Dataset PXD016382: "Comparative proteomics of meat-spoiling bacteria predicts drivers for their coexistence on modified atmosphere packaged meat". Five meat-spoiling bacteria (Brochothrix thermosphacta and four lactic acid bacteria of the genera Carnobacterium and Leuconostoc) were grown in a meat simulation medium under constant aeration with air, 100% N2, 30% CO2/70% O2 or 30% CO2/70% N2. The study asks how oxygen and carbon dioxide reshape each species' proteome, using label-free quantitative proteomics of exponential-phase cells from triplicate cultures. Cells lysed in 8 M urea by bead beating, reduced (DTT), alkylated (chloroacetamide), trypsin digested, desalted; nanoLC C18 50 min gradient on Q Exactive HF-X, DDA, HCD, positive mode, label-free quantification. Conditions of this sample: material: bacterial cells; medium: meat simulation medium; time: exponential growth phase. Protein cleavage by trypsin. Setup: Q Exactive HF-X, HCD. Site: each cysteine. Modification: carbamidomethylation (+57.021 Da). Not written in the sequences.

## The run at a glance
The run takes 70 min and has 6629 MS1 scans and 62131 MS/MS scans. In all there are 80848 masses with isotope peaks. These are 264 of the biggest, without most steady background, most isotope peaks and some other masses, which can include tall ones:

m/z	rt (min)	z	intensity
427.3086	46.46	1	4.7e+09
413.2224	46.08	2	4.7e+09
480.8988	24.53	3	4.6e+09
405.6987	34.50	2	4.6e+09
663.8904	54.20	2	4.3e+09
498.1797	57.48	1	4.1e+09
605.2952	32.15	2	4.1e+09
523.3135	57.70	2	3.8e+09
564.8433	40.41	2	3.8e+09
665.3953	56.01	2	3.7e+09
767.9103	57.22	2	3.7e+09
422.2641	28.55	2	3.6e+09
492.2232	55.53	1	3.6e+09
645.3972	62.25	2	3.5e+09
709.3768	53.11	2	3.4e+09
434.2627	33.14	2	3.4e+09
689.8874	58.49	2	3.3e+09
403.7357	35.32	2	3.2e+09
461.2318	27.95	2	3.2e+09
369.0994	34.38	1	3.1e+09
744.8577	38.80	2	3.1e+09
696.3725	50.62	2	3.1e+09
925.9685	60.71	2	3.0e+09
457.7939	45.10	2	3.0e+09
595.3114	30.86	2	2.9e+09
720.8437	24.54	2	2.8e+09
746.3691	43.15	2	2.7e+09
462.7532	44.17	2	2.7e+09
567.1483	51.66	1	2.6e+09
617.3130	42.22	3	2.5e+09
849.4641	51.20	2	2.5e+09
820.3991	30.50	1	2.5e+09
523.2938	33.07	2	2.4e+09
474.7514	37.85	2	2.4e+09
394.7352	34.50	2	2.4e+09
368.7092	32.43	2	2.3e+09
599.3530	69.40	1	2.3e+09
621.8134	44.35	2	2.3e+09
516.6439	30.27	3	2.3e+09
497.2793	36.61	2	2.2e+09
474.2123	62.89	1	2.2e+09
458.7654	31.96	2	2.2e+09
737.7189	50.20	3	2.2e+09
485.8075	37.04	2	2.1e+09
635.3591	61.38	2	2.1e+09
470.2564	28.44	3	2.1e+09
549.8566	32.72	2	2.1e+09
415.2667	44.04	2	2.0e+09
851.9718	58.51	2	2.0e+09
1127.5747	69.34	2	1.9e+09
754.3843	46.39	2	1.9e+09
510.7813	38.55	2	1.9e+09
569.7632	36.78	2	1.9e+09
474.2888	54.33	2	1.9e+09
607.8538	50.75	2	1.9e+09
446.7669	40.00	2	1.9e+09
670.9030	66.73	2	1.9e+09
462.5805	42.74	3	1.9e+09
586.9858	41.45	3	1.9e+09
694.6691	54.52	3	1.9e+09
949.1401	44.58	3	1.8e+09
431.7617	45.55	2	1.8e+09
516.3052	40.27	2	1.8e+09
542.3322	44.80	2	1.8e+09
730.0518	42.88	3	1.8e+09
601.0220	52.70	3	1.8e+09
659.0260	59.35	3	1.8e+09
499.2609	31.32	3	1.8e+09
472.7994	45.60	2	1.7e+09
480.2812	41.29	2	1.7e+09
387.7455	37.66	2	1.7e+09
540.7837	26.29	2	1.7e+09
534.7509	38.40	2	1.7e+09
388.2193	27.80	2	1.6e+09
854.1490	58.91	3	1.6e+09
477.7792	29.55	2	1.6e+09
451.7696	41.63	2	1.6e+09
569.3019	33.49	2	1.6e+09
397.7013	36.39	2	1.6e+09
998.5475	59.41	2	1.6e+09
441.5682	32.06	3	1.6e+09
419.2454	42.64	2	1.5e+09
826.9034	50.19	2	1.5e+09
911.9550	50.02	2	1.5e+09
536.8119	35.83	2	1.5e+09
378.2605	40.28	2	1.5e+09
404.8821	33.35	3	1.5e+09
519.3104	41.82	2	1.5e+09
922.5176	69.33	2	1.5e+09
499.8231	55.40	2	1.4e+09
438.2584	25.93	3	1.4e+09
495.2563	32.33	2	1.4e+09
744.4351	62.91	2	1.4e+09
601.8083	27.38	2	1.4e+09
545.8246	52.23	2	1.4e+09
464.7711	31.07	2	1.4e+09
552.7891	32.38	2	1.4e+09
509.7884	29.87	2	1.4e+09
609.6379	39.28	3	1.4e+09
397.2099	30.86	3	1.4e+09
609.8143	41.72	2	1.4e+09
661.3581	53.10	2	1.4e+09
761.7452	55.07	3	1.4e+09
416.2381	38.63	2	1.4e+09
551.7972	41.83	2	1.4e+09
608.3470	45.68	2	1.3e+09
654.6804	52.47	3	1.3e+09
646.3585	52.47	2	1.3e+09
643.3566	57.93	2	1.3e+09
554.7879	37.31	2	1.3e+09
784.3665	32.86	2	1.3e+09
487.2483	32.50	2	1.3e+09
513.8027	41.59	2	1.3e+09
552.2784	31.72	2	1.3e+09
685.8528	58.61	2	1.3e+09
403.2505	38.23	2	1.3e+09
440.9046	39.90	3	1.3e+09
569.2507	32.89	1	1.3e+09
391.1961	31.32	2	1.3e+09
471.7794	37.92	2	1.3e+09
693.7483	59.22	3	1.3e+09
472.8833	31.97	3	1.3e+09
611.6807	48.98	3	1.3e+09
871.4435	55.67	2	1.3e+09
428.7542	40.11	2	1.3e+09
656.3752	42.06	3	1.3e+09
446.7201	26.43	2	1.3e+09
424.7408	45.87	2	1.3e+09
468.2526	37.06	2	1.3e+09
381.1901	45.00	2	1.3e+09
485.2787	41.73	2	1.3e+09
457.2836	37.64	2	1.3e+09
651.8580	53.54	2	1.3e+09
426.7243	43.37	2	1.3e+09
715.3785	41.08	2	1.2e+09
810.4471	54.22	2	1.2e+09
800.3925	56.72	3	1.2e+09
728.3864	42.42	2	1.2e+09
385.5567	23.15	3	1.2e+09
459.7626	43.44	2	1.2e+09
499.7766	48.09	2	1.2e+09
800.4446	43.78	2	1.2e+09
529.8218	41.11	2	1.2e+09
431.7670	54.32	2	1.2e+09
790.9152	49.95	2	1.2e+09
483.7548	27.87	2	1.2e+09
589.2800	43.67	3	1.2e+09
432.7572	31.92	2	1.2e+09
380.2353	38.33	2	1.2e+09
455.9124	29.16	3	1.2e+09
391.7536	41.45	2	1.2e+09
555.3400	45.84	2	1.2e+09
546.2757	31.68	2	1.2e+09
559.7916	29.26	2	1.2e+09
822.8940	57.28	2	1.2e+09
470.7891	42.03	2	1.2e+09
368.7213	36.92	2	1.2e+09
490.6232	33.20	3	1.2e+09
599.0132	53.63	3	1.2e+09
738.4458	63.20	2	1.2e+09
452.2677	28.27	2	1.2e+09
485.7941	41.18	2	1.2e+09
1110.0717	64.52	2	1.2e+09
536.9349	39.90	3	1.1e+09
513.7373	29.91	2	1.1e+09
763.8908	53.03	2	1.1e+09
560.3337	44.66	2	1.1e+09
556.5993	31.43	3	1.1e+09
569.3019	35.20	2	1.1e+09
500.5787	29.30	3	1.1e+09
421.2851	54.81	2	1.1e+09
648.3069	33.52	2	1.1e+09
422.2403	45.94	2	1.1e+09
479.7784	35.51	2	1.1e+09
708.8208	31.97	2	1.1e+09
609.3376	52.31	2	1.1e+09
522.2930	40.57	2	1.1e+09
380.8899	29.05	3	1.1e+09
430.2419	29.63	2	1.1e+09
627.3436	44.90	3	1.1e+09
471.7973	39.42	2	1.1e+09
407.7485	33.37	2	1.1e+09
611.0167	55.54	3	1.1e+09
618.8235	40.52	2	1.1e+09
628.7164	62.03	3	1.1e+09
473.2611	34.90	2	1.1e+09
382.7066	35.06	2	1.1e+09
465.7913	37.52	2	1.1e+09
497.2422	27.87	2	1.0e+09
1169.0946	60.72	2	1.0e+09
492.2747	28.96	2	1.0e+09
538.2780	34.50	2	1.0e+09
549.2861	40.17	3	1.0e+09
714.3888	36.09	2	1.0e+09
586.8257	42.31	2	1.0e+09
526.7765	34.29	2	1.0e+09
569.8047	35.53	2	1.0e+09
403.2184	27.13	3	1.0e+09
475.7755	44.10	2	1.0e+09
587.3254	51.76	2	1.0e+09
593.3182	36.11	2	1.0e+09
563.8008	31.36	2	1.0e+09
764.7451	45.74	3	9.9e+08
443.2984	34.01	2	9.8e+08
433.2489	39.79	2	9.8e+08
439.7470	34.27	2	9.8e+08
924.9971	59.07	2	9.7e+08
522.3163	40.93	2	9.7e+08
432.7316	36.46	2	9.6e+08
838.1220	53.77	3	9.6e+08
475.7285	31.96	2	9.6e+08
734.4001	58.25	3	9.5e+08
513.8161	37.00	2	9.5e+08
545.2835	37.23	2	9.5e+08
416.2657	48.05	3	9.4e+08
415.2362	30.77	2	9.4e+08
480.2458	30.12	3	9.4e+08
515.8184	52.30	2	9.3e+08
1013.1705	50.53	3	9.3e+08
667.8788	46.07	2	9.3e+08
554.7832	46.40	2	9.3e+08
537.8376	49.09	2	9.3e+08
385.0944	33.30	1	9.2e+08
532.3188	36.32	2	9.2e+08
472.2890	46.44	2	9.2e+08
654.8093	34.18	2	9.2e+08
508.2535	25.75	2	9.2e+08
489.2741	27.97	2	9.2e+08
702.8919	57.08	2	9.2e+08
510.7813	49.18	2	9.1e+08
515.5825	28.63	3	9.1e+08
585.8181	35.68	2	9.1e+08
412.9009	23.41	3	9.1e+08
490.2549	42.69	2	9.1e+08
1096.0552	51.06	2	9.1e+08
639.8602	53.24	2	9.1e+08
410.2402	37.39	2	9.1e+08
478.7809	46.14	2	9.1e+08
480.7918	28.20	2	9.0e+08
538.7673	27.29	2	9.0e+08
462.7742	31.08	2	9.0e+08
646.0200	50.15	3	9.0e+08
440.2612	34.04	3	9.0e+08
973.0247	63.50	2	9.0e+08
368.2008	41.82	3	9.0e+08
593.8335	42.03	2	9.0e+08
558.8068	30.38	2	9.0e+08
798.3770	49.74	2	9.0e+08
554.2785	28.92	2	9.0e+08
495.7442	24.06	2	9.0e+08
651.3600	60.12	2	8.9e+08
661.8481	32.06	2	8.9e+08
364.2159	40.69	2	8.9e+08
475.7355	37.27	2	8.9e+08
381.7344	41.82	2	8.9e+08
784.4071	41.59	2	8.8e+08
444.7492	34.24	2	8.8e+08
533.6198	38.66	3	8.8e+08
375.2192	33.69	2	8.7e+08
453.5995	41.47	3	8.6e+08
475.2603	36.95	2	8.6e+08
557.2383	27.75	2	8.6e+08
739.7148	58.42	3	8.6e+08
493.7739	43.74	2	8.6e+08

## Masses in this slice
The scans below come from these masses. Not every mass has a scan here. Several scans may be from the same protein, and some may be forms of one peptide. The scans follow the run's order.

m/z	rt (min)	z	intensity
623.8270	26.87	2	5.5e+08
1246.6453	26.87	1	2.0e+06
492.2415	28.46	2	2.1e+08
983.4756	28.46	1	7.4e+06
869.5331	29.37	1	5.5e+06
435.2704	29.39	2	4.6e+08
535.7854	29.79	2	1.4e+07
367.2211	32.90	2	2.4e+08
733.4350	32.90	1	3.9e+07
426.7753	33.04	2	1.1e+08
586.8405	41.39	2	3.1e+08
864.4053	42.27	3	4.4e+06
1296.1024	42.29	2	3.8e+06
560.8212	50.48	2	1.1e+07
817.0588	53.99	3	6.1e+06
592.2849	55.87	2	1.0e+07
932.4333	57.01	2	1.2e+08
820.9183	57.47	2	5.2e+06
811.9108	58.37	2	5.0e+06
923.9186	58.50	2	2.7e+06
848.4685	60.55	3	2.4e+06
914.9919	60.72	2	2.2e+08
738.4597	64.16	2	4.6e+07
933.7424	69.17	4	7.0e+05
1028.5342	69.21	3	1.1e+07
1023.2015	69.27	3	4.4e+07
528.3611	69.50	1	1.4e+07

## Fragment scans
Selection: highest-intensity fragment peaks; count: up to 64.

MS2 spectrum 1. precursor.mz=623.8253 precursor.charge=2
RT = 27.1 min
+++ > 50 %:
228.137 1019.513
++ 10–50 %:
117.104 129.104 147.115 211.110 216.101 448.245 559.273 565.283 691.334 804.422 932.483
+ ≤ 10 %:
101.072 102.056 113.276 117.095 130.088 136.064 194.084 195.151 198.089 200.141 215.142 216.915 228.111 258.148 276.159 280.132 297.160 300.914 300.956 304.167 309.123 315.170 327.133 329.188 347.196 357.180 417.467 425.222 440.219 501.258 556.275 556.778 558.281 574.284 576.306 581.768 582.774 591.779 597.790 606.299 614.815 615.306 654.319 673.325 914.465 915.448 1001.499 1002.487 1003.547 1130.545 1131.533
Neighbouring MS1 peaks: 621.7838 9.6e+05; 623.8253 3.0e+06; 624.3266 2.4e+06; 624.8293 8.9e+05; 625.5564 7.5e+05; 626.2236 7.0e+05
ID: VQSQLDQTAEK, 0.99
Source protein: Glycerol dehydrogenase (RAK27_13715, A0AAW9K559)
Peak identities: y_1 at 147.115; y_2 at 276.159; y_3 at 347.196; y_4 at 448.245; y_5 at 576.306; y_6 at 691.334; y_7 at 804.422; y_8 at 932.483; y_9 at 1019.513; y_10^2 at 574.284; b_2 at 228.137; b_3 at 315.170; y_1-H2O at 129.104; y_1-NH3 at 130.088; y_2-H2O at 258.148; y_3-H2O at 329.188; y_6-H2O at 673.325; y_8-H2O at 914.465; y_8-NH3 at 915.448; y_9-H2O at 1001.499; y_9-NH3 at 1002.487; y_9-H2O^2 at 501.258; y_10-NH3 at 1130.545; y_10-H2O^2 at 565.283; b_2-NH3 at 211.110; b_3-H2O at 297.160; b_4-H2O at 425.222; b_6-NH3 at 654.319; a_2 at 200.141; precursor-H2O^2 at 614.815; precursor-NH3^2 at 615.306; QS-H2O internal at 198.089; QS internal at 216.101; QLD internal at 357.180; imm(Q) at 101.072; imm(E) at 102.056

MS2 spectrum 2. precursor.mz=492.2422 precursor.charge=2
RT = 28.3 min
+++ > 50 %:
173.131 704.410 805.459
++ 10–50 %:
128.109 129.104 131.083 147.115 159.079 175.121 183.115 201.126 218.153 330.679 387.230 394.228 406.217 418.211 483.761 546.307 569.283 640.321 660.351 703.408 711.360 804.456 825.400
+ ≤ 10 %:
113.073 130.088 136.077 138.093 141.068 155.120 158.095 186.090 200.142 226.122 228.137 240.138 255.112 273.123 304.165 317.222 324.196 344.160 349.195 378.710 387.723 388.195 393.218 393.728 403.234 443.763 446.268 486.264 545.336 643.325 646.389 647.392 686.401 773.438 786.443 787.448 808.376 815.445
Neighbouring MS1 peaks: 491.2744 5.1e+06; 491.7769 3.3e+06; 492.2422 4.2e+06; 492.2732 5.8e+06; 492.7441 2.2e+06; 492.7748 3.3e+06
ID: GTNAAYGMAK, 0.99
Source protein: Glycerol dehydrogenase (RAK27_13715, A0AAW9K559)
Peak identities: y_1 at 147.115; y_2 at 218.153; y_3 at 349.195; y_4 at 406.217; y_5 at 569.283; y_6 at 640.321; y_7 at 711.360; y_8 at 825.400; b_2 at 159.079; b_3 at 273.123; b_4 at 344.160; y_1-H2O at 129.104; y_1-NH3 at 130.088; y_2-H2O at 200.142; y_2-NH3 at 201.126; y_8-NH3 at 808.376; b_2-H2O at 141.068; b_3-H2O at 255.112; a_2 at 131.083; imm(Y) at 136.077

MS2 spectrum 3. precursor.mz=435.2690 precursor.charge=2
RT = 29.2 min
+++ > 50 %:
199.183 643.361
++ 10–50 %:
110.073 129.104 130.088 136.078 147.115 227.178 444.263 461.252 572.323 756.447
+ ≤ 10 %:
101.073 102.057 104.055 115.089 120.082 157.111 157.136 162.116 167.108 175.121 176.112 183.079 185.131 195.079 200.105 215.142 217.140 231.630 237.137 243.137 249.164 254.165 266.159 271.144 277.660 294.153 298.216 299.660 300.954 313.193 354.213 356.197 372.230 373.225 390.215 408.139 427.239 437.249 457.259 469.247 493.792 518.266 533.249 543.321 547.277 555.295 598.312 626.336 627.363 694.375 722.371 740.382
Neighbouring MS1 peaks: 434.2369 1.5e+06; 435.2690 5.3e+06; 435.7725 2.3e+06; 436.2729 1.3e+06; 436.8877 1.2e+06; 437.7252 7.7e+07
ID: IIAQAPTR, 0.99
Source protein: Glycerol dehydrogenase (RAK27_13715, A0AAW9K559)
Peak identities: y_1 at 175.121; y_3 at 373.225; y_4 at 444.263; y_5 at 572.323; y_6 at 643.361; y_7 at 756.447; b_2 at 227.178; b_3 at 298.216; y_1-H2O at 157.111; y_3-NH3 at 356.197; y_4-NH3 at 427.239; y_5-NH3 at 555.295; y_5-H2O^2 at 277.660; y_6-NH3 at 626.336; a_2 at 199.183; IA-CO internal at 157.136; IA internal at 185.131; AQ internal at 200.105; AQA internal at 271.144; IAQ internal at 313.193; imm(Q) at 101.073

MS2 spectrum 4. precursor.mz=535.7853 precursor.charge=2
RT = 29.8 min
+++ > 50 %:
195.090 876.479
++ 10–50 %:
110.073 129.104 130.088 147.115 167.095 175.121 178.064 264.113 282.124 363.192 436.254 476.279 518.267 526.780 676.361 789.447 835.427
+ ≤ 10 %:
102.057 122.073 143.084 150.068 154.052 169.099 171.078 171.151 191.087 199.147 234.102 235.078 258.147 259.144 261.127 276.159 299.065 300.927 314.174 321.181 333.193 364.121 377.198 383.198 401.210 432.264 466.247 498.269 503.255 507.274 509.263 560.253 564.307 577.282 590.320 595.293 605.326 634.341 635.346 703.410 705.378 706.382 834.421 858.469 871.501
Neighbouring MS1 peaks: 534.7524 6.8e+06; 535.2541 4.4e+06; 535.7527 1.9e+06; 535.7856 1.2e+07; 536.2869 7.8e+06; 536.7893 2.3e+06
ID: GHSIAEISEK, 0.99
Source protein: DegV family protein (RAK27_05585, A0AAW9JX98)
Peak identities: y_1 at 147.115; y_2 at 276.159; y_3 at 363.192; y_4 at 476.279; y_5 at 605.326; y_6 at 676.361; y_7 at 789.447; y_8 at 876.479; y_9^2 at 507.274; b_2 at 195.090; b_3 at 282.124; b_5 at 466.247; b_6 at 595.293; y_1-H2O at 129.104; y_1-NH3 at 130.088; y_2-H2O at 258.147; y_8-H2O at 858.469; y_9-H2O^2 at 498.269; b_3-H2O at 264.113; b_4-H2O at 377.198; b_6-H2O at 577.282; a_2 at 167.095; precursor-H2O^2 at 526.780; IAE internal at 314.174; SIAE internal at 401.210; imm(E) at 102.057; imm(H) at 110.073

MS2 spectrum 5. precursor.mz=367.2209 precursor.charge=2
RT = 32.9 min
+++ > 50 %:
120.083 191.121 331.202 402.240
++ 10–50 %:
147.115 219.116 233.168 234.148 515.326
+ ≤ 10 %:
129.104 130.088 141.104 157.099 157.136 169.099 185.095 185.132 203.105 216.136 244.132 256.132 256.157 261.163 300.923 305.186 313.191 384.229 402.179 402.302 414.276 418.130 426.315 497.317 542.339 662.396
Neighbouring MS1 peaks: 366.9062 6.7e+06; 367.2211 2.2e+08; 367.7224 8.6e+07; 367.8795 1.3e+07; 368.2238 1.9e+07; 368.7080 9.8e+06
ID: AFIAPSK, 0.99
Source protein: Glycerol dehydrogenase (RAK27_13715, A0AAW9K559)
Peak identities: y_1 at 147.115; y_2 at 234.148; y_3 at 331.202; y_4 at 402.240; y_5 at 515.326; y_6 at 662.396; b_2 at 219.116; y_1-H2O at 129.104; y_1-NH3 at 130.088; y_2-H2O at 216.136; y_3-H2O at 313.191; y_4-H2O at 384.229; y_5-H2O at 497.317; a_2 at 191.121; AP-CO internal at 141.104; PS-CO internal at 157.099; IA-CO internal at 157.136; AP internal at 169.099; PS internal at 185.095; IA internal at 185.132; FI-CO internal at 233.168; APS internal at 256.132; FI internal at 261.163; imm(F) at 120.083

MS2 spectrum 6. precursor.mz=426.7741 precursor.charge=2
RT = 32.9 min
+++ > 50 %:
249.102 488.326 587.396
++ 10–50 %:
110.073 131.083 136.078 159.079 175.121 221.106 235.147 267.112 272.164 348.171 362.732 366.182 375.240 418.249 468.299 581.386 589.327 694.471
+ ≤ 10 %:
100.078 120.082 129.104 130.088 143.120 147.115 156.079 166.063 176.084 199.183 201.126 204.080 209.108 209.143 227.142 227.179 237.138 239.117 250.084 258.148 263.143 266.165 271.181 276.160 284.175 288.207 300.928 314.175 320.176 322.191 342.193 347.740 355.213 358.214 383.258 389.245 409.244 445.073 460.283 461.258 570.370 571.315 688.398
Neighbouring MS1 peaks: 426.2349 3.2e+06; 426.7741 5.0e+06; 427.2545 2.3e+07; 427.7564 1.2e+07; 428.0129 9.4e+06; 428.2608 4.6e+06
ID: SALLIAHK, 0.99
Source protein: Glycerol dehydrogenase (RAK27_13715, A0AAW9K559)
Peak identities: y_1 at 147.115; y_2 at 284.175; y_3 at 355.213; y_4 at 468.299; y_5 at 581.386; y_6 at 694.471; y_6^2 at 347.740; y_7^2 at 383.258; b_2 at 159.079; b_3 at 272.164; y_1-H2O at 129.104; y_1-NH3 at 130.088; y_2-H2O at 266.165; a_2 at 131.083; IAH internal at 322.191; imm(H) at 110.073
Probably mixed in: EHVLSLR, 2+, precursor 427.25. Ions: y_1 at 175.121; b_2 at 267.112; y_2 at 288.207; b_3 at 366.182; y_3 at 375.240; y_4 at 488.326; y_5 at 587.396

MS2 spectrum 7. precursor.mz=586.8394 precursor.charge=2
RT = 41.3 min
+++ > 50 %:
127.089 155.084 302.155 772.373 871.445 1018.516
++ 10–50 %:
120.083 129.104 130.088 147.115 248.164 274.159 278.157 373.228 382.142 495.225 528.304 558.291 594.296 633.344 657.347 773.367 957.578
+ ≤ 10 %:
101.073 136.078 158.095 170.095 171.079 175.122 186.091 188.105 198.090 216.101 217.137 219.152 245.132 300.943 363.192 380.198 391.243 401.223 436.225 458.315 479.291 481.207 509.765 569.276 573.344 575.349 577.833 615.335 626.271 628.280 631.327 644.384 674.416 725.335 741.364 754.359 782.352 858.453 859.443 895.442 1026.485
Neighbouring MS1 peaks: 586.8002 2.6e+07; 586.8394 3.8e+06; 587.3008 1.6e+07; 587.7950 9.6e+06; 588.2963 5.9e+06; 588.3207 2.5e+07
ID: QSPSVVLVDTK, 0.90
Source protein: Glycerol dehydrogenase (RAK27_13715, A0AAW9K559)
Peak identities: y_1 at 147.115; y_2 at 248.164; y_3 at 363.192; y_5 at 575.349; y_6 at 674.416; y_9 at 957.578; y_9^2 at 479.291; b_2 at 216.101; y_1-H2O at 129.104; y_1-NH3 at 130.088; b_2-H2O at 198.090; a_1 at 101.073; a_2 at 188.105; precursor-H2O^2 at 577.833
Probably mixed in: GPFVDEHLMK, 2+, precursor 586.80. Ions: b_2 at 155.084; y_2 at 278.157; b_3 at 302.155; y_3 at 391.243; b_4 at 401.223; y_4 at 528.304; y_5 at 657.347; y_6 at 772.373; y_7 at 871.445; b_8 at 895.442; y_8 at 1018.516; b_9 at 1026.485

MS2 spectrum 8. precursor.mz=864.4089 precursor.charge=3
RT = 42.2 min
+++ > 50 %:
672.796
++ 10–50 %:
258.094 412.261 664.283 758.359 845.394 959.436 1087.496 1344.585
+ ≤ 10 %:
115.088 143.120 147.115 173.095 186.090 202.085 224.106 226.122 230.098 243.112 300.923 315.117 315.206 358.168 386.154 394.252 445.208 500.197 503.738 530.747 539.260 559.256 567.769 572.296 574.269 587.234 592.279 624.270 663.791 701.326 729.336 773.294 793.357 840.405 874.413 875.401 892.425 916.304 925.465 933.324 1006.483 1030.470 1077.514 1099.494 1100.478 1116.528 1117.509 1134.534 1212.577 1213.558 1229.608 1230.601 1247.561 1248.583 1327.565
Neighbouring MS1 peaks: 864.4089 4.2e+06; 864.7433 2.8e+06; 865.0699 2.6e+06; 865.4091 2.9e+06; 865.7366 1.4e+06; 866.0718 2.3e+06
ID: ATANSFSNVNAGLPCGANSGECPPAK, 0.90
Source protein: Glycerol dehydrogenase (RAK27_13715, A0AAW9K559)
Peak identities: y_1 at 147.115; y_3 at 315.206; y_4 at 412.261; y_5 at 572.296; y_6 at 701.326; y_7 at 758.359; y_8 at 845.394; y_9 at 959.436; y_10 at 1030.470; y_11 at 1087.496; y_12^2 at 624.270; y_13 at 1344.585; y_13^2 at 672.796; y_14^2 at 729.336; y_22^2 at 1117.509; b_2 at 173.095; b_5 at 445.208; b_6 at 592.279; b_8 at 793.357; b_9 at 892.425; b_10 at 1006.483; b_11 at 1077.514; b_12 at 1134.534; y_4-H2O at 394.252; y_13-NH3 at 1327.565; y_13-H2O^2 at 663.791; y_13-NH3^2 at 664.283; b_3-H2O at 226.122; b_6-H2O at 574.269; b_9-H2O at 874.413; b_9-NH3 at 875.401; b_12-H2O at 1116.528; b_13-H2O at 1229.608; b_13-NH3 at 1230.601; AN internal at 186.090; NS internal at 202.085; PC-CO internal at 230.098; NAG internal at 243.112; PC internal at 258.094; PCG internal at 315.117; PCGA internal at 386.154; PCGAN internal at 500.197; PCGANS internal at 587.234

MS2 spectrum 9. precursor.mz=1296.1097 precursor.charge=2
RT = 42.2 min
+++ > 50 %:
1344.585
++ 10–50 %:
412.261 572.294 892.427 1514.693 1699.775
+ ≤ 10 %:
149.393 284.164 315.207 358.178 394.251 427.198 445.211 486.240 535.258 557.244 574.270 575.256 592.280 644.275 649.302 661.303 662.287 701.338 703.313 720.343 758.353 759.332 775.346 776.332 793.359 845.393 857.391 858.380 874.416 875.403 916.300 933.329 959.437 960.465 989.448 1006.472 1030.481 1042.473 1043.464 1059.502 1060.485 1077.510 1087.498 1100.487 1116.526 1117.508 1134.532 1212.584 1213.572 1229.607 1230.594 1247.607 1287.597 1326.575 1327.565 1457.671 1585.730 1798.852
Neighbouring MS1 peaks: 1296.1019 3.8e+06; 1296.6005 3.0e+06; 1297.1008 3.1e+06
Same neutral mass as scan 8, at another charge and at about the same time. Recurring here: that scan's y_6, y_7, y_8, y_9, y_10, y_11, y_13 and y_22^2.
ID: ATANSFSNVNAGLPCGANSGECPPAK, 0.90
Source protein: Glycerol dehydrogenase (RAK27_13715, A0AAW9K559)
Peak identities: y_3 at 315.207; y_4 at 412.261; y_5 at 572.294; y_6 at 701.338; y_7 at 758.353; y_8 at 845.393; y_9 at 959.437; y_10 at 1030.481; y_11 at 1087.498; y_13 at 1344.585; y_14 at 1457.671; y_15 at 1514.693; y_16 at 1585.730; y_17 at 1699.775; y_18 at 1798.852; y_22^2 at 1117.508; b_4 at 358.178; b_5 at 445.211; b_6 at 592.280; b_8 at 793.359; b_9 at 892.427; b_10 at 1006.472; b_11 at 1077.510; b_12 at 1134.532; b_13 at 1247.607; y_4-H2O at 394.251; y_13-H2O at 1326.575; y_13-NH3 at 1327.565; b_5-H2O at 427.198; b_6-H2O at 574.270; b_6-NH3 at 575.256; b_7-H2O at 661.303; b_7-NH3 at 662.287; b_8-H2O at 775.346; b_8-NH3 at 776.332; b_9-H2O at 874.416; b_9-NH3 at 875.403; b_10-NH3 at 989.448; b_11-H2O at 1059.502; b_11-NH3 at 1060.485; b_12-H2O at 1116.526; b_13-H2O at 1229.607; b_13-NH3 at 1230.594; precursor-NH3^2 at 1287.597

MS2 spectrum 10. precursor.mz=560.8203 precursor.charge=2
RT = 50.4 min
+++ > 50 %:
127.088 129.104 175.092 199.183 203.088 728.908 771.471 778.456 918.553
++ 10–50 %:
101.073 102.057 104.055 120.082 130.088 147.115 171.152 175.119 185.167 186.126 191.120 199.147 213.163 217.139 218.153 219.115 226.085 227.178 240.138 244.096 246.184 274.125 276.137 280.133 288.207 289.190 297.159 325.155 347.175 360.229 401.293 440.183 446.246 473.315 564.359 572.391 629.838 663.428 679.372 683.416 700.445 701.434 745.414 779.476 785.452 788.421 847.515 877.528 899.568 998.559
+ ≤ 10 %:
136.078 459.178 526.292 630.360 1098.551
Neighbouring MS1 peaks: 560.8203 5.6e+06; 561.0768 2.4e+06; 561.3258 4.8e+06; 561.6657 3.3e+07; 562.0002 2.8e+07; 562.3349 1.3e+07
ID: AMAFQVIAAAK, 0.98
Source protein: DegV family protein (RAK27_05585, A0AAW9JX98)
Peak identities: y_1 at 147.115; y_2 at 218.153; y_3 at 289.190; y_4 at 360.229; y_5 at 473.315; y_7 at 700.445; y_8 at 847.515; y_9 at 918.553; b_2 at 203.088; b_3 at 274.125; y_1-H2O at 129.104; y_1-NH3 at 130.088; y_7-NH3 at 683.416; a_2 at 175.092; AFQ internal at 347.175; AFQV internal at 446.246; imm(Q) at 101.073; imm(M) at 104.055; imm(F) at 120.082
Probably mixed in: ENVDVYLLR, 2+, precursor 560.81. Ions: y_1 at 175.119; b_2 at 244.096; y_2 at 288.207; y_3 at 401.293; y_4 at 564.359; y_5 at 663.428; y_6 at 778.456; y_7 at 877.528

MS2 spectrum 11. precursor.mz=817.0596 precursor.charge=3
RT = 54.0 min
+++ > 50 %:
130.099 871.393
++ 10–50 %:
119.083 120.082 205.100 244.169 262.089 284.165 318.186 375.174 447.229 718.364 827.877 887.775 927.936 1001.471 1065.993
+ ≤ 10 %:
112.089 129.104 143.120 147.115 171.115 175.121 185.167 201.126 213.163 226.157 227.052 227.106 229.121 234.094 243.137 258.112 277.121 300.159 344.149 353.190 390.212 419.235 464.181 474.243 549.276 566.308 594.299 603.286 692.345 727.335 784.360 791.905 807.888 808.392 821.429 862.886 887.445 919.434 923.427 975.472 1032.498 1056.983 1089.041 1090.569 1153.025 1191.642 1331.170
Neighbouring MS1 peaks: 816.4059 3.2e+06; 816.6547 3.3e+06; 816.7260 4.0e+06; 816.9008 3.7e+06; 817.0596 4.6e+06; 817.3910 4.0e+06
ID: FGIEFISSNFNGECSREEVAR as its M+1 isotope, 0.99
Source protein: Glycerol dehydrogenase (RAK27_13715, A0AAW9K559)
Peak identities: y_1 at 175.121; y_12^2 at 727.335; y_13^2 at 784.360; y_14^2 at 827.877; y_15^2 at 871.393; y_16^2 at 927.936; y_17^2 at 1001.471; y_18^2 at 1065.993; b_2 at 205.100; b_3 at 318.186; b_4 at 447.229; b_5 at 594.299; b_16^2 at 923.427; y_15-NH3^2 at 862.886; y_18-H2O^2 at 1056.983; a_4 at 419.235; a_5 at 566.308; GIE internal at 300.159; imm(R-NH3) at 112.089; imm(F) at 120.082

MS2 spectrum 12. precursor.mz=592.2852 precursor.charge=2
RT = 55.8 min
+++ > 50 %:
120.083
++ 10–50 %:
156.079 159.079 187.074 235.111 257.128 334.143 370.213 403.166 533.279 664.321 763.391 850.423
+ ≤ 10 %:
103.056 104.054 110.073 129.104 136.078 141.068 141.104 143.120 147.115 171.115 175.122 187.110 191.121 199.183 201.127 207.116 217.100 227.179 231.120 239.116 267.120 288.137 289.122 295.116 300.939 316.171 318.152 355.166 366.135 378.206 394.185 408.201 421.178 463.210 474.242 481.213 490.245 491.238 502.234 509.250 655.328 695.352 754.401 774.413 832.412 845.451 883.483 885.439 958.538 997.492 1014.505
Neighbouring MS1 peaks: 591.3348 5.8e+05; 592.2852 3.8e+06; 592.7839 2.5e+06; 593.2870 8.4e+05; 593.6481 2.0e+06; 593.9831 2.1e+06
ID: DAFSVMYLTH, 0.99
Source protein: DegV family protein (RAK27_05585, A0AAW9JX98)
Peak identities: y_1 at 156.079; y_2 at 257.128; y_3 at 370.213; y_4 at 533.279; y_5 at 664.321; y_6 at 763.391; y_7 at 850.423; y_8 at 997.492; b_2 at 187.074; b_3 at 334.143; b_4 at 421.178; y_2-H2O at 239.116; y_7-H2O at 832.412; y_8-H2O^2 at 490.245; b_4-H2O at 403.166; b_5-H2O at 502.234; a_2 at 159.079; SV internal at 187.110; FS-CO internal at 207.116; FS-H2O internal at 217.100; VM internal at 231.120; FS internal at 235.111; MY-CO internal at 267.120; MY internal at 295.116; SVM internal at 318.152; YLT internal at 378.206; VMY internal at 394.185; MYL internal at 408.201; MYLT internal at 509.250; imm(M) at 104.054; imm(H) at 110.073; imm(F) at 120.083; imm(Y) at 136.078

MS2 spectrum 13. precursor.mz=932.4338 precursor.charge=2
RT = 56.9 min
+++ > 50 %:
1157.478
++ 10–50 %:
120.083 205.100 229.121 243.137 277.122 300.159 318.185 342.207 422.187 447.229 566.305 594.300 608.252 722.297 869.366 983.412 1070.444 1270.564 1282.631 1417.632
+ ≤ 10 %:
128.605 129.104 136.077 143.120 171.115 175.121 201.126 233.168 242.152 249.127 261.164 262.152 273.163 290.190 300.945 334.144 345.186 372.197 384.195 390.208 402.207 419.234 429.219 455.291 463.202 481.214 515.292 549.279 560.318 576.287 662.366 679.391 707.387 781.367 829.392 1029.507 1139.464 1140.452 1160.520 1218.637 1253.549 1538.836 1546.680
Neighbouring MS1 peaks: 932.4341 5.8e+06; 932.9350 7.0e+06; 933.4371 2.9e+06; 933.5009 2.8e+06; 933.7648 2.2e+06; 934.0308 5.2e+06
ID: FGIEFISSNFNGECSR, 0.99
Source protein: Glycerol dehydrogenase (RAK27_13715, A0AAW9K559)
Peak identities: y_1 at 175.121; y_2 at 262.152; y_3 at 422.187; y_5 at 608.252; y_6 at 722.297; y_7 at 869.366; y_8 at 983.412; y_9 at 1070.444; y_10 at 1157.478; y_11 at 1270.564; y_12 at 1417.632; y_13 at 1546.680; b_2 at 205.100; b_3 at 318.185; b_4 at 447.229; b_5 at 594.300; b_6 at 707.387; y_10-H2O at 1139.464; y_10-NH3 at 1140.452; b_4-H2O at 429.219; b_5-H2O at 576.287; a_3 at 290.190; a_4 at 419.234; a_5 at 566.305; a_6 at 679.391; GI-CO internal at 143.120; GI internal at 171.115; IS internal at 201.126; FI-CO internal at 233.168; IE internal at 243.137; EF-CO internal at 249.127; FI internal at 261.164; EF internal at 277.122; GIE internal at 300.159; IEF-H2O internal at 372.197; IEF internal at 390.208; SNFN internal at 463.202; imm(F) at 120.083

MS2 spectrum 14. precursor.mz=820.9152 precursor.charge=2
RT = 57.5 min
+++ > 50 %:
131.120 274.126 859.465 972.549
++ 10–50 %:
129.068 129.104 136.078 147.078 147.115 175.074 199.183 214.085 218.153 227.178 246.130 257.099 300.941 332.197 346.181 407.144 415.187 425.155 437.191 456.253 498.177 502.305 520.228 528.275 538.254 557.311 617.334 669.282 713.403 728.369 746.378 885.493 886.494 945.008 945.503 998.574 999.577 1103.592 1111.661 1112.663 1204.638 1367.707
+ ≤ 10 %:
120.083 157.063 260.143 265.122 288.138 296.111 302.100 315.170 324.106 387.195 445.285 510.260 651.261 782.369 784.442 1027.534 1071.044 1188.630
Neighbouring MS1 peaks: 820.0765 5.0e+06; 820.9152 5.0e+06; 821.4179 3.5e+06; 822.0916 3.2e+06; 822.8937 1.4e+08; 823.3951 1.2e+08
ID: LCYTMLLEN(+0.98)GLNAK, 0.99
Source protein: Glycerol dehydrogenase (RAK27_13715, A0AAW9K559)
Peak identities: y_1 at 147.115; y_2 at 218.153; y_3 at 332.197; y_4 at 445.285; y_5 at 502.305; y_6 at 617.334; y_7 at 746.378; y_8 at 859.465; y_9 at 972.549; y_10 at 1103.592; y_11 at 1204.638; y_12 at 1367.707; b_2 at 274.126; b_3 at 437.191; b_5 at 669.282; b_6 at 782.369; y_1-H2O at 129.104; y_3-NH3 at 315.170; y_7-H2O at 728.369; b_4-H2O at 520.228; a_2 at 246.130; LL-CO internal at 199.183; LL internal at 227.178; YT internal at 265.122; CY-CO internal at 296.111; EN(+0.98)G internal at 302.100; CY internal at 324.106; CYT-H2O internal at 407.144; LEN(+0.98)G internal at 415.187; CYT internal at 425.155; imm(Y) at 136.078

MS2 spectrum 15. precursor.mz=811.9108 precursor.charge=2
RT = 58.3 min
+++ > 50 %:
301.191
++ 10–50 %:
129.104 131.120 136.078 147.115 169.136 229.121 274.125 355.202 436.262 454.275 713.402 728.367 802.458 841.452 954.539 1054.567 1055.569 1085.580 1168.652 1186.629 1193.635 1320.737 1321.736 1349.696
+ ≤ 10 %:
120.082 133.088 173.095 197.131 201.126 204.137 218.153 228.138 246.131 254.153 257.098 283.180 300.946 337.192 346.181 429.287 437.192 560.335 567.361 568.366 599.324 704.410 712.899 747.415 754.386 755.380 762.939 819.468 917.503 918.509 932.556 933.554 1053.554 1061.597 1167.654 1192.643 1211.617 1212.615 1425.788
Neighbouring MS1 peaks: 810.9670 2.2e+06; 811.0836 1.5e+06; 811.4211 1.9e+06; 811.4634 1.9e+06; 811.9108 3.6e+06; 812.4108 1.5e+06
ID: LCYTMLLENGLN(-17.03)AK, 0.35; alternatively LCYTMLLEN(-17.03)GLNAK, 0.35
Localization is not certain.
Source protein: Glycerol dehydrogenase (RAK27_13715, A0AAW9K559), if the peptide is right
Peak identities, assuming the first: y_1 at 147.115; y_2 at 218.153; y_6 at 599.324; y_7 at 728.367; y_8 at 841.452; y_9 at 954.539; y_10 at 1085.580; y_11 at 1186.629; y_12 at 1349.696; b_2 at 274.125; b_3 at 437.192; y_1-H2O at 129.104; y_2-NH3 at 201.126; a_2 at 246.131; TML internal at 346.181; imm(Y) at 136.078

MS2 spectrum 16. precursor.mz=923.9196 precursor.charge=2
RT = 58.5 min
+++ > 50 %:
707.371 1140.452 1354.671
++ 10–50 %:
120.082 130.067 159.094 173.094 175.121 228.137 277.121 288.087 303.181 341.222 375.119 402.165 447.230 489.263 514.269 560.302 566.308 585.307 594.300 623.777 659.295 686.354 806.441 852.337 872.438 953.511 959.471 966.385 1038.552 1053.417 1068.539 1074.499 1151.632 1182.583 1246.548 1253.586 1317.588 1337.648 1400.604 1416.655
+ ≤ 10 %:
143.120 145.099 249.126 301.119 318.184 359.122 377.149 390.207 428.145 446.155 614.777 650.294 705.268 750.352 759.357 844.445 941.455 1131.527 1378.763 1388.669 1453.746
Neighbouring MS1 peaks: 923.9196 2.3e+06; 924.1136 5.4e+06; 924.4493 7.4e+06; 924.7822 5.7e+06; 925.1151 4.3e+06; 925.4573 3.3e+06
Relative to scan 13, this peptide measures about 17.03 Da lighter. The peaks in common include scan 13's b_3, b_4, b_5 and y_1. Shifted by that mass: scan 13's y_6 to 705.268, y_7 to 852.337, y_8 to 966.385, y_9 to 1053.417, y_10 to 1140.452.
ID: FGIEFISSNFN(-17.03)GECSR, 0.65
Source protein: Glycerol dehydrogenase (RAK27_13715, A0AAW9K559), if the peptide is right
Peak identities: y_1 at 175.121; y_6 at 705.268; y_7 at 852.337; y_8 at 966.385; y_9 at 1053.417; y_10 at 1140.452; y_12 at 1400.604; b_3 at 318.184; b_4 at 447.230; b_5 at 594.300; IEF internal at 390.207; imm(F) at 120.082

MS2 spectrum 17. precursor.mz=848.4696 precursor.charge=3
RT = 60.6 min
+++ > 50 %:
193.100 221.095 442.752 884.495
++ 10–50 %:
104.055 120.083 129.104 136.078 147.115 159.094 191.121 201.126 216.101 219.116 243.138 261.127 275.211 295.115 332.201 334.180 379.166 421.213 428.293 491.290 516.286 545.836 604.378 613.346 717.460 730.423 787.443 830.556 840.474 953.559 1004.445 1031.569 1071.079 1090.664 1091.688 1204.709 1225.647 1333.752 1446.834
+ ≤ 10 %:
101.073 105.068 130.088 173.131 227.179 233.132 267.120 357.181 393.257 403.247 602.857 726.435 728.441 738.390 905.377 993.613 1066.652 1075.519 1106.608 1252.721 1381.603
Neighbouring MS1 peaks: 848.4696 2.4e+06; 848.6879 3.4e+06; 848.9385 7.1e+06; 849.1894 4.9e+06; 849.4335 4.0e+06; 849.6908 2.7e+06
ID: AFIAPSKYVQGEGELLNLGYFVK, 0.90
Source protein: Glycerol dehydrogenase (RAK27_13715, A0AAW9K559)
Peak identities: y_1 at 147.115; y_3 at 393.257; y_5 at 613.346; y_6 at 726.435; y_7 at 840.474; y_8 at 953.559; y_9 at 1066.652; y_11 at 1252.721; y_19^2 at 1071.079; y_20^2 at 1106.608; b_2 at 219.116; b_3 at 332.201; y_1-H2O at 129.104; y_1-NH3 at 130.088; a_2 at 191.121; imm(Q) at 101.073; imm(F) at 120.083; imm(Y) at 136.078
Probably mixed in: GYLSQYMVTDNDKMEAVLENPYILITDKK, 4+, precursor 848.69. Ions: b_2 at 221.095; y_2 at 275.211; b_3 at 334.180; b_4 at 421.213; y_4 at 491.290; y_5 at 604.378; y_6 at 717.460; y_8 at 993.613; y_9 at 1090.664; y_10 at 1204.709; y_11 at 1333.752; y_12 at 1446.834

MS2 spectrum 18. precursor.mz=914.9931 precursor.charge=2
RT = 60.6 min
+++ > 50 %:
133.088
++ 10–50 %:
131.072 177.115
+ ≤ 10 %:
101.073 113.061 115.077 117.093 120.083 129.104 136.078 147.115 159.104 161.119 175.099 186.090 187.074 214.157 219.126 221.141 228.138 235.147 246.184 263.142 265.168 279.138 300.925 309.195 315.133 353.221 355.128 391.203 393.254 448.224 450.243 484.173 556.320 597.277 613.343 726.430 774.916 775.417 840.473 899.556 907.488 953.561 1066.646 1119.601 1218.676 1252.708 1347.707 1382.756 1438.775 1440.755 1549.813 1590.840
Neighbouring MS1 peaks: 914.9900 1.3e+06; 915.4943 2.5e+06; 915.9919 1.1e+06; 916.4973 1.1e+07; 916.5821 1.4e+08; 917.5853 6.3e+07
Against scan 17, this peptide measures about 714.42 Da lighter. Recurring here: that scan's y_1, y_3, y_5, y_6, y_7, y_8, y_9 and y_11.
ID: YVQGEGELLNLGYFVK, 0.99
Source protein: Glycerol dehydrogenase (RAK27_13715, A0AAW9K559)
Peak identities: y_1 at 147.115; y_2 at 246.184; y_3 at 393.254; y_4 at 556.320; y_5 at 613.343; y_6 at 726.430; y_7 at 840.473; y_8 at 953.561; y_9 at 1066.646; y_11 at 1252.708; y_13 at 1438.775; b_2 at 263.142; b_3 at 391.203; b_4 at 448.224; y_1-H2O at 129.104; y_14-NH3 at 1549.813; y_14-H2O^2 at 774.916; a_2 at 235.147; QGE internal at 315.133; imm(Q) at 101.073; imm(F) at 120.083; imm(Y) at 136.078; y_14-H2O^2 iso1 at 775.417

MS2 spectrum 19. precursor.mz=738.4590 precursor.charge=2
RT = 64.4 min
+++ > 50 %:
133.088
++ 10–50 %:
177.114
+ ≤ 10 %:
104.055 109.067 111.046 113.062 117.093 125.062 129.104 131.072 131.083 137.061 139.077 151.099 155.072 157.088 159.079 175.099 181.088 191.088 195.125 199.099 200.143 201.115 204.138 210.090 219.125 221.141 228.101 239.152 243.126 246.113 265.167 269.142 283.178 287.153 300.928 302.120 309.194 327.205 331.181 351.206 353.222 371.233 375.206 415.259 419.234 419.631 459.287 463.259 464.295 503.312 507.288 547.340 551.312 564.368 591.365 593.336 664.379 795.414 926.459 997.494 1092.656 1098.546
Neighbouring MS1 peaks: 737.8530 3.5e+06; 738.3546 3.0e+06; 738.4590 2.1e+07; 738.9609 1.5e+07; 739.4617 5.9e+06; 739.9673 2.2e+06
ID: no confident match

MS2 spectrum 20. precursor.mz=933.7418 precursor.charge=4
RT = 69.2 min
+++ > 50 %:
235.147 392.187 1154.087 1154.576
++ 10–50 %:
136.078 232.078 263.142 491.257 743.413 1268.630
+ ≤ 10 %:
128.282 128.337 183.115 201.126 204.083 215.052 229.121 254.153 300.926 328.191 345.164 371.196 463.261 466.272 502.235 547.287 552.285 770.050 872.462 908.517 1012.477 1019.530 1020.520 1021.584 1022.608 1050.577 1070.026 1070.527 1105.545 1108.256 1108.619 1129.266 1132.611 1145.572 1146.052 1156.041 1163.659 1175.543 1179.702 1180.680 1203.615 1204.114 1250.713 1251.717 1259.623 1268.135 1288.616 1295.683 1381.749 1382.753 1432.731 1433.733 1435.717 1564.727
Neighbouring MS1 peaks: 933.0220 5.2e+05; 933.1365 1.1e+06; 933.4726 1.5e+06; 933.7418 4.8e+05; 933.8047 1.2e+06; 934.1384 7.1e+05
ID: ACIPEESIHSM(+15.99)PFPITVEAVASALLAADKIGANYK as its M+2 isotope, 0.55
Source protein: Glycerol dehydrogenase (RAK27_13715, A0AAW9K559), if the peptide is right
Peak identities: y_5 at 552.285; y_10 at 1050.577; y_11 at 1163.659; y_32^3 at 1129.266; b_2 at 232.078; b_3 at 345.164; a_2 at 204.083; imm(Y) at 136.078

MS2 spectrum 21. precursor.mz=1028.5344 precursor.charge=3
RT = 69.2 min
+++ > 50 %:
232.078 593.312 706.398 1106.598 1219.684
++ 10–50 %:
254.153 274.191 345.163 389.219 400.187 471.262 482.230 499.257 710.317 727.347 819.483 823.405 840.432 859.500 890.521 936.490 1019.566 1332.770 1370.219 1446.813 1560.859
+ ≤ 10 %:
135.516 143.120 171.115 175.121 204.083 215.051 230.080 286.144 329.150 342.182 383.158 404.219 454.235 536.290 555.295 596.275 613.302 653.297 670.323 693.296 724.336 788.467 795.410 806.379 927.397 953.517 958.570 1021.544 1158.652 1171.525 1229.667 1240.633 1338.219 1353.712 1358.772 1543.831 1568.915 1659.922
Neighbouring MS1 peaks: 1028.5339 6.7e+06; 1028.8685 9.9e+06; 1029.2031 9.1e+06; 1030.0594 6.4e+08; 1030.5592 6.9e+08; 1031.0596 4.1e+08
ID: ACIPEESIHSM(+15.99)PFPITVEAVASALLAADK, 0.90
Source protein: Glycerol dehydrogenase (RAK27_13715, A0AAW9K559)
Peak identities: y_4 at 404.219; y_8 at 788.467; y_9 at 859.500; y_10 at 958.570; y_12 at 1158.652; y_14 at 1358.772; y_16 at 1568.915; y_26^2 at 1370.219; b_2 at 232.078; b_3 at 345.163; y_26-CH4SO^2 at 1338.219; a_2 at 204.083

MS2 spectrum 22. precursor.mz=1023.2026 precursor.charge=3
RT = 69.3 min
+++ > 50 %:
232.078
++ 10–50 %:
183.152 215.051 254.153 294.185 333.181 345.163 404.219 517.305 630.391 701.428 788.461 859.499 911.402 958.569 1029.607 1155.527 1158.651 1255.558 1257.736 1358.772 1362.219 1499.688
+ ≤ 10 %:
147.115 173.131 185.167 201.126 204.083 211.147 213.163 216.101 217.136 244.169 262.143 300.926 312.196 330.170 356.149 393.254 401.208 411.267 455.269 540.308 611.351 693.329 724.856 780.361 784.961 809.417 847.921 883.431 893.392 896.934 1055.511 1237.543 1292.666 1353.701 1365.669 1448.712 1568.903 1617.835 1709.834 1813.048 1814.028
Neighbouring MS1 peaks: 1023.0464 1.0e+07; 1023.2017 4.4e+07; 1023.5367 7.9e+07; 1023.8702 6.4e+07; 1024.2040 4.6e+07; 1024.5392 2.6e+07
Against scan 21, the neutral mass is about 16.00 Da lighter. Shared peaks include scan 21's b_3, y_4, y_8, y_9, y_10, y_12, y_14 and y_16. Shifted by that mass, divided by the ion's charge: that scan's y_26^2 to 1362.219.
ID: ACIPEESIHSMPFPITVEAVASALLAADK, 0.99
Source protein: Glycerol dehydrogenase (RAK27_13715, A0AAW9K559)
Peak identities: y_1 at 147.115; y_2 at 262.143; y_3 at 333.181; y_4 at 404.219; y_5 at 517.305; y_6 at 630.391; y_7 at 701.428; y_8 at 788.461; y_9 at 859.499; y_10 at 958.569; y_11 at 1029.607; y_12 at 1158.651; y_14 at 1358.772; y_16 at 1568.903; y_16^2 at 784.961; y_18 at 1813.048; y_26^2 at 1362.219; b_2 at 232.078; b_3 at 345.163; b_11 at 1255.558; b_13 at 1499.688; b_15 at 1709.834; b_19^2 at 1055.511; y_26-NH3^2 at 1353.701; b_11-H2O at 1237.543; b_16-H2O^2 at 896.934; a_2 at 204.083; SI-CO internal at 173.131; IP-CO internal at 183.152; SI internal at 201.126; IP internal at 211.147; PIT-H2O internal at 294.185; PIT internal at 312.196; ESI internal at 330.170; PEE internal at 356.149; TVEA internal at 401.208; PITV internal at 411.267; PFPI internal at 455.269; PITVE internal at 540.308; PITVEA internal at 611.351; PEESIH internal at 693.329

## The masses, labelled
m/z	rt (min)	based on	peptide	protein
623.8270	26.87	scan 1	VQSQLDQTAEK	Glycerol dehydrogenase (A0AAW9K559)
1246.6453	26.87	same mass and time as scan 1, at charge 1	VQSQLDQTAEK	Glycerol dehydrogenase (A0AAW9K559)
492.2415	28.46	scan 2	GTNAAYGMAK	Glycerol dehydrogenase (A0AAW9K559)
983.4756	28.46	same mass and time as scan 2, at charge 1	GTNAAYGMAK	Glycerol dehydrogenase (A0AAW9K559)
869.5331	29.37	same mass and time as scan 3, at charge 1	IIAQAPTR	Glycerol dehydrogenase (A0AAW9K559)
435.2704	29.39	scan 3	IIAQAPTR	Glycerol dehydrogenase (A0AAW9K559)
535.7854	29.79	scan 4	GHSIAEISEK	DegV family protein (A0AAW9JX98)
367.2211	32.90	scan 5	AFIAPSK	Glycerol dehydrogenase (A0AAW9K559)
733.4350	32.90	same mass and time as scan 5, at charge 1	AFIAPSK	Glycerol dehydrogenase (A0AAW9K559)
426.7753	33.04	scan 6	SALLIAHK	Glycerol dehydrogenase (A0AAW9K559)
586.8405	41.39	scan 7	QSPSVVLVDTK	Glycerol dehydrogenase (A0AAW9K559)
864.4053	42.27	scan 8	ATANSFSNVNAGLPCGANSGECPPAK	Glycerol dehydrogenase (A0AAW9K559)
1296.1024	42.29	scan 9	ATANSFSNVNAGLPCGANSGECPPAK	Glycerol dehydrogenase (A0AAW9K559)
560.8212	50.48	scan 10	AMAFQVIAAAK	DegV family protein (A0AAW9JX98)
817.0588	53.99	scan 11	FGIEFISSNFNGECSREEVAR as its M+1 isotope	Glycerol dehydrogenase (A0AAW9K559)
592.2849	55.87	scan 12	DAFSVMYLTH	DegV family protein (A0AAW9JX98)
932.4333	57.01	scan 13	FGIEFISSNFNGECSR	Glycerol dehydrogenase (A0AAW9K559)
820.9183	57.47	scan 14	LCYTMLLEN(+0.98)GLNAK	Glycerol dehydrogenase (A0AAW9K559)
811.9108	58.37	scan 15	LCYTMLLENGLN(-17.03)AK (only a guess)	Glycerol dehydrogenase (A0AAW9K559), if the peptide is right
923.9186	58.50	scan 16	FGIEFISSNFN(-17.03)GECSR (uncertain)	Glycerol dehydrogenase (A0AAW9K559), if the peptide is right
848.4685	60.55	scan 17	AFIAPSKYVQGEGELLNLGYFVK	Glycerol dehydrogenase (A0AAW9K559)
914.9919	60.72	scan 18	YVQGEGELLNLGYFVK	Glycerol dehydrogenase (A0AAW9K559)
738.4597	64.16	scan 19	not assigned	-
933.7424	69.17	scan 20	ACIPEESIHSM(+15.99)PFPITVEAVASALLAADKIGANYK as its M+2 isotope (uncertain)	Glycerol dehydrogenase (A0AAW9K559), if the peptide is right
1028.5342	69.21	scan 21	ACIPEESIHSM(+15.99)PFPITVEAVASALLAADK	Glycerol dehydrogenase (A0AAW9K559)
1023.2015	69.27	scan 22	ACIPEESIHSMPFPITVEAVASALLAADK	Glycerol dehydrogenase (A0AAW9K559)
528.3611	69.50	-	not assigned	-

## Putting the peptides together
- Scans 1, 2, 3, 5, 6, 7, 8, 9, 11, 13, 14, 17, 18, 21 and 22: 13 peptides of Glycerol dehydrogenase (RAK27_13715, A0AAW9K559). These scans cover residues 4-26, 31-38, 44-75, 143-161, 179-228 and 339-367 of its 377 residues. Scans 15, 16 and 20 may belong here too.
- Scans 4, 10 and 12: 3 peptides of DegV family protein (RAK27_05585, A0AAW9JX98). These scans cover residues 122-132, 137-146 and 271-280 of its 280 residues.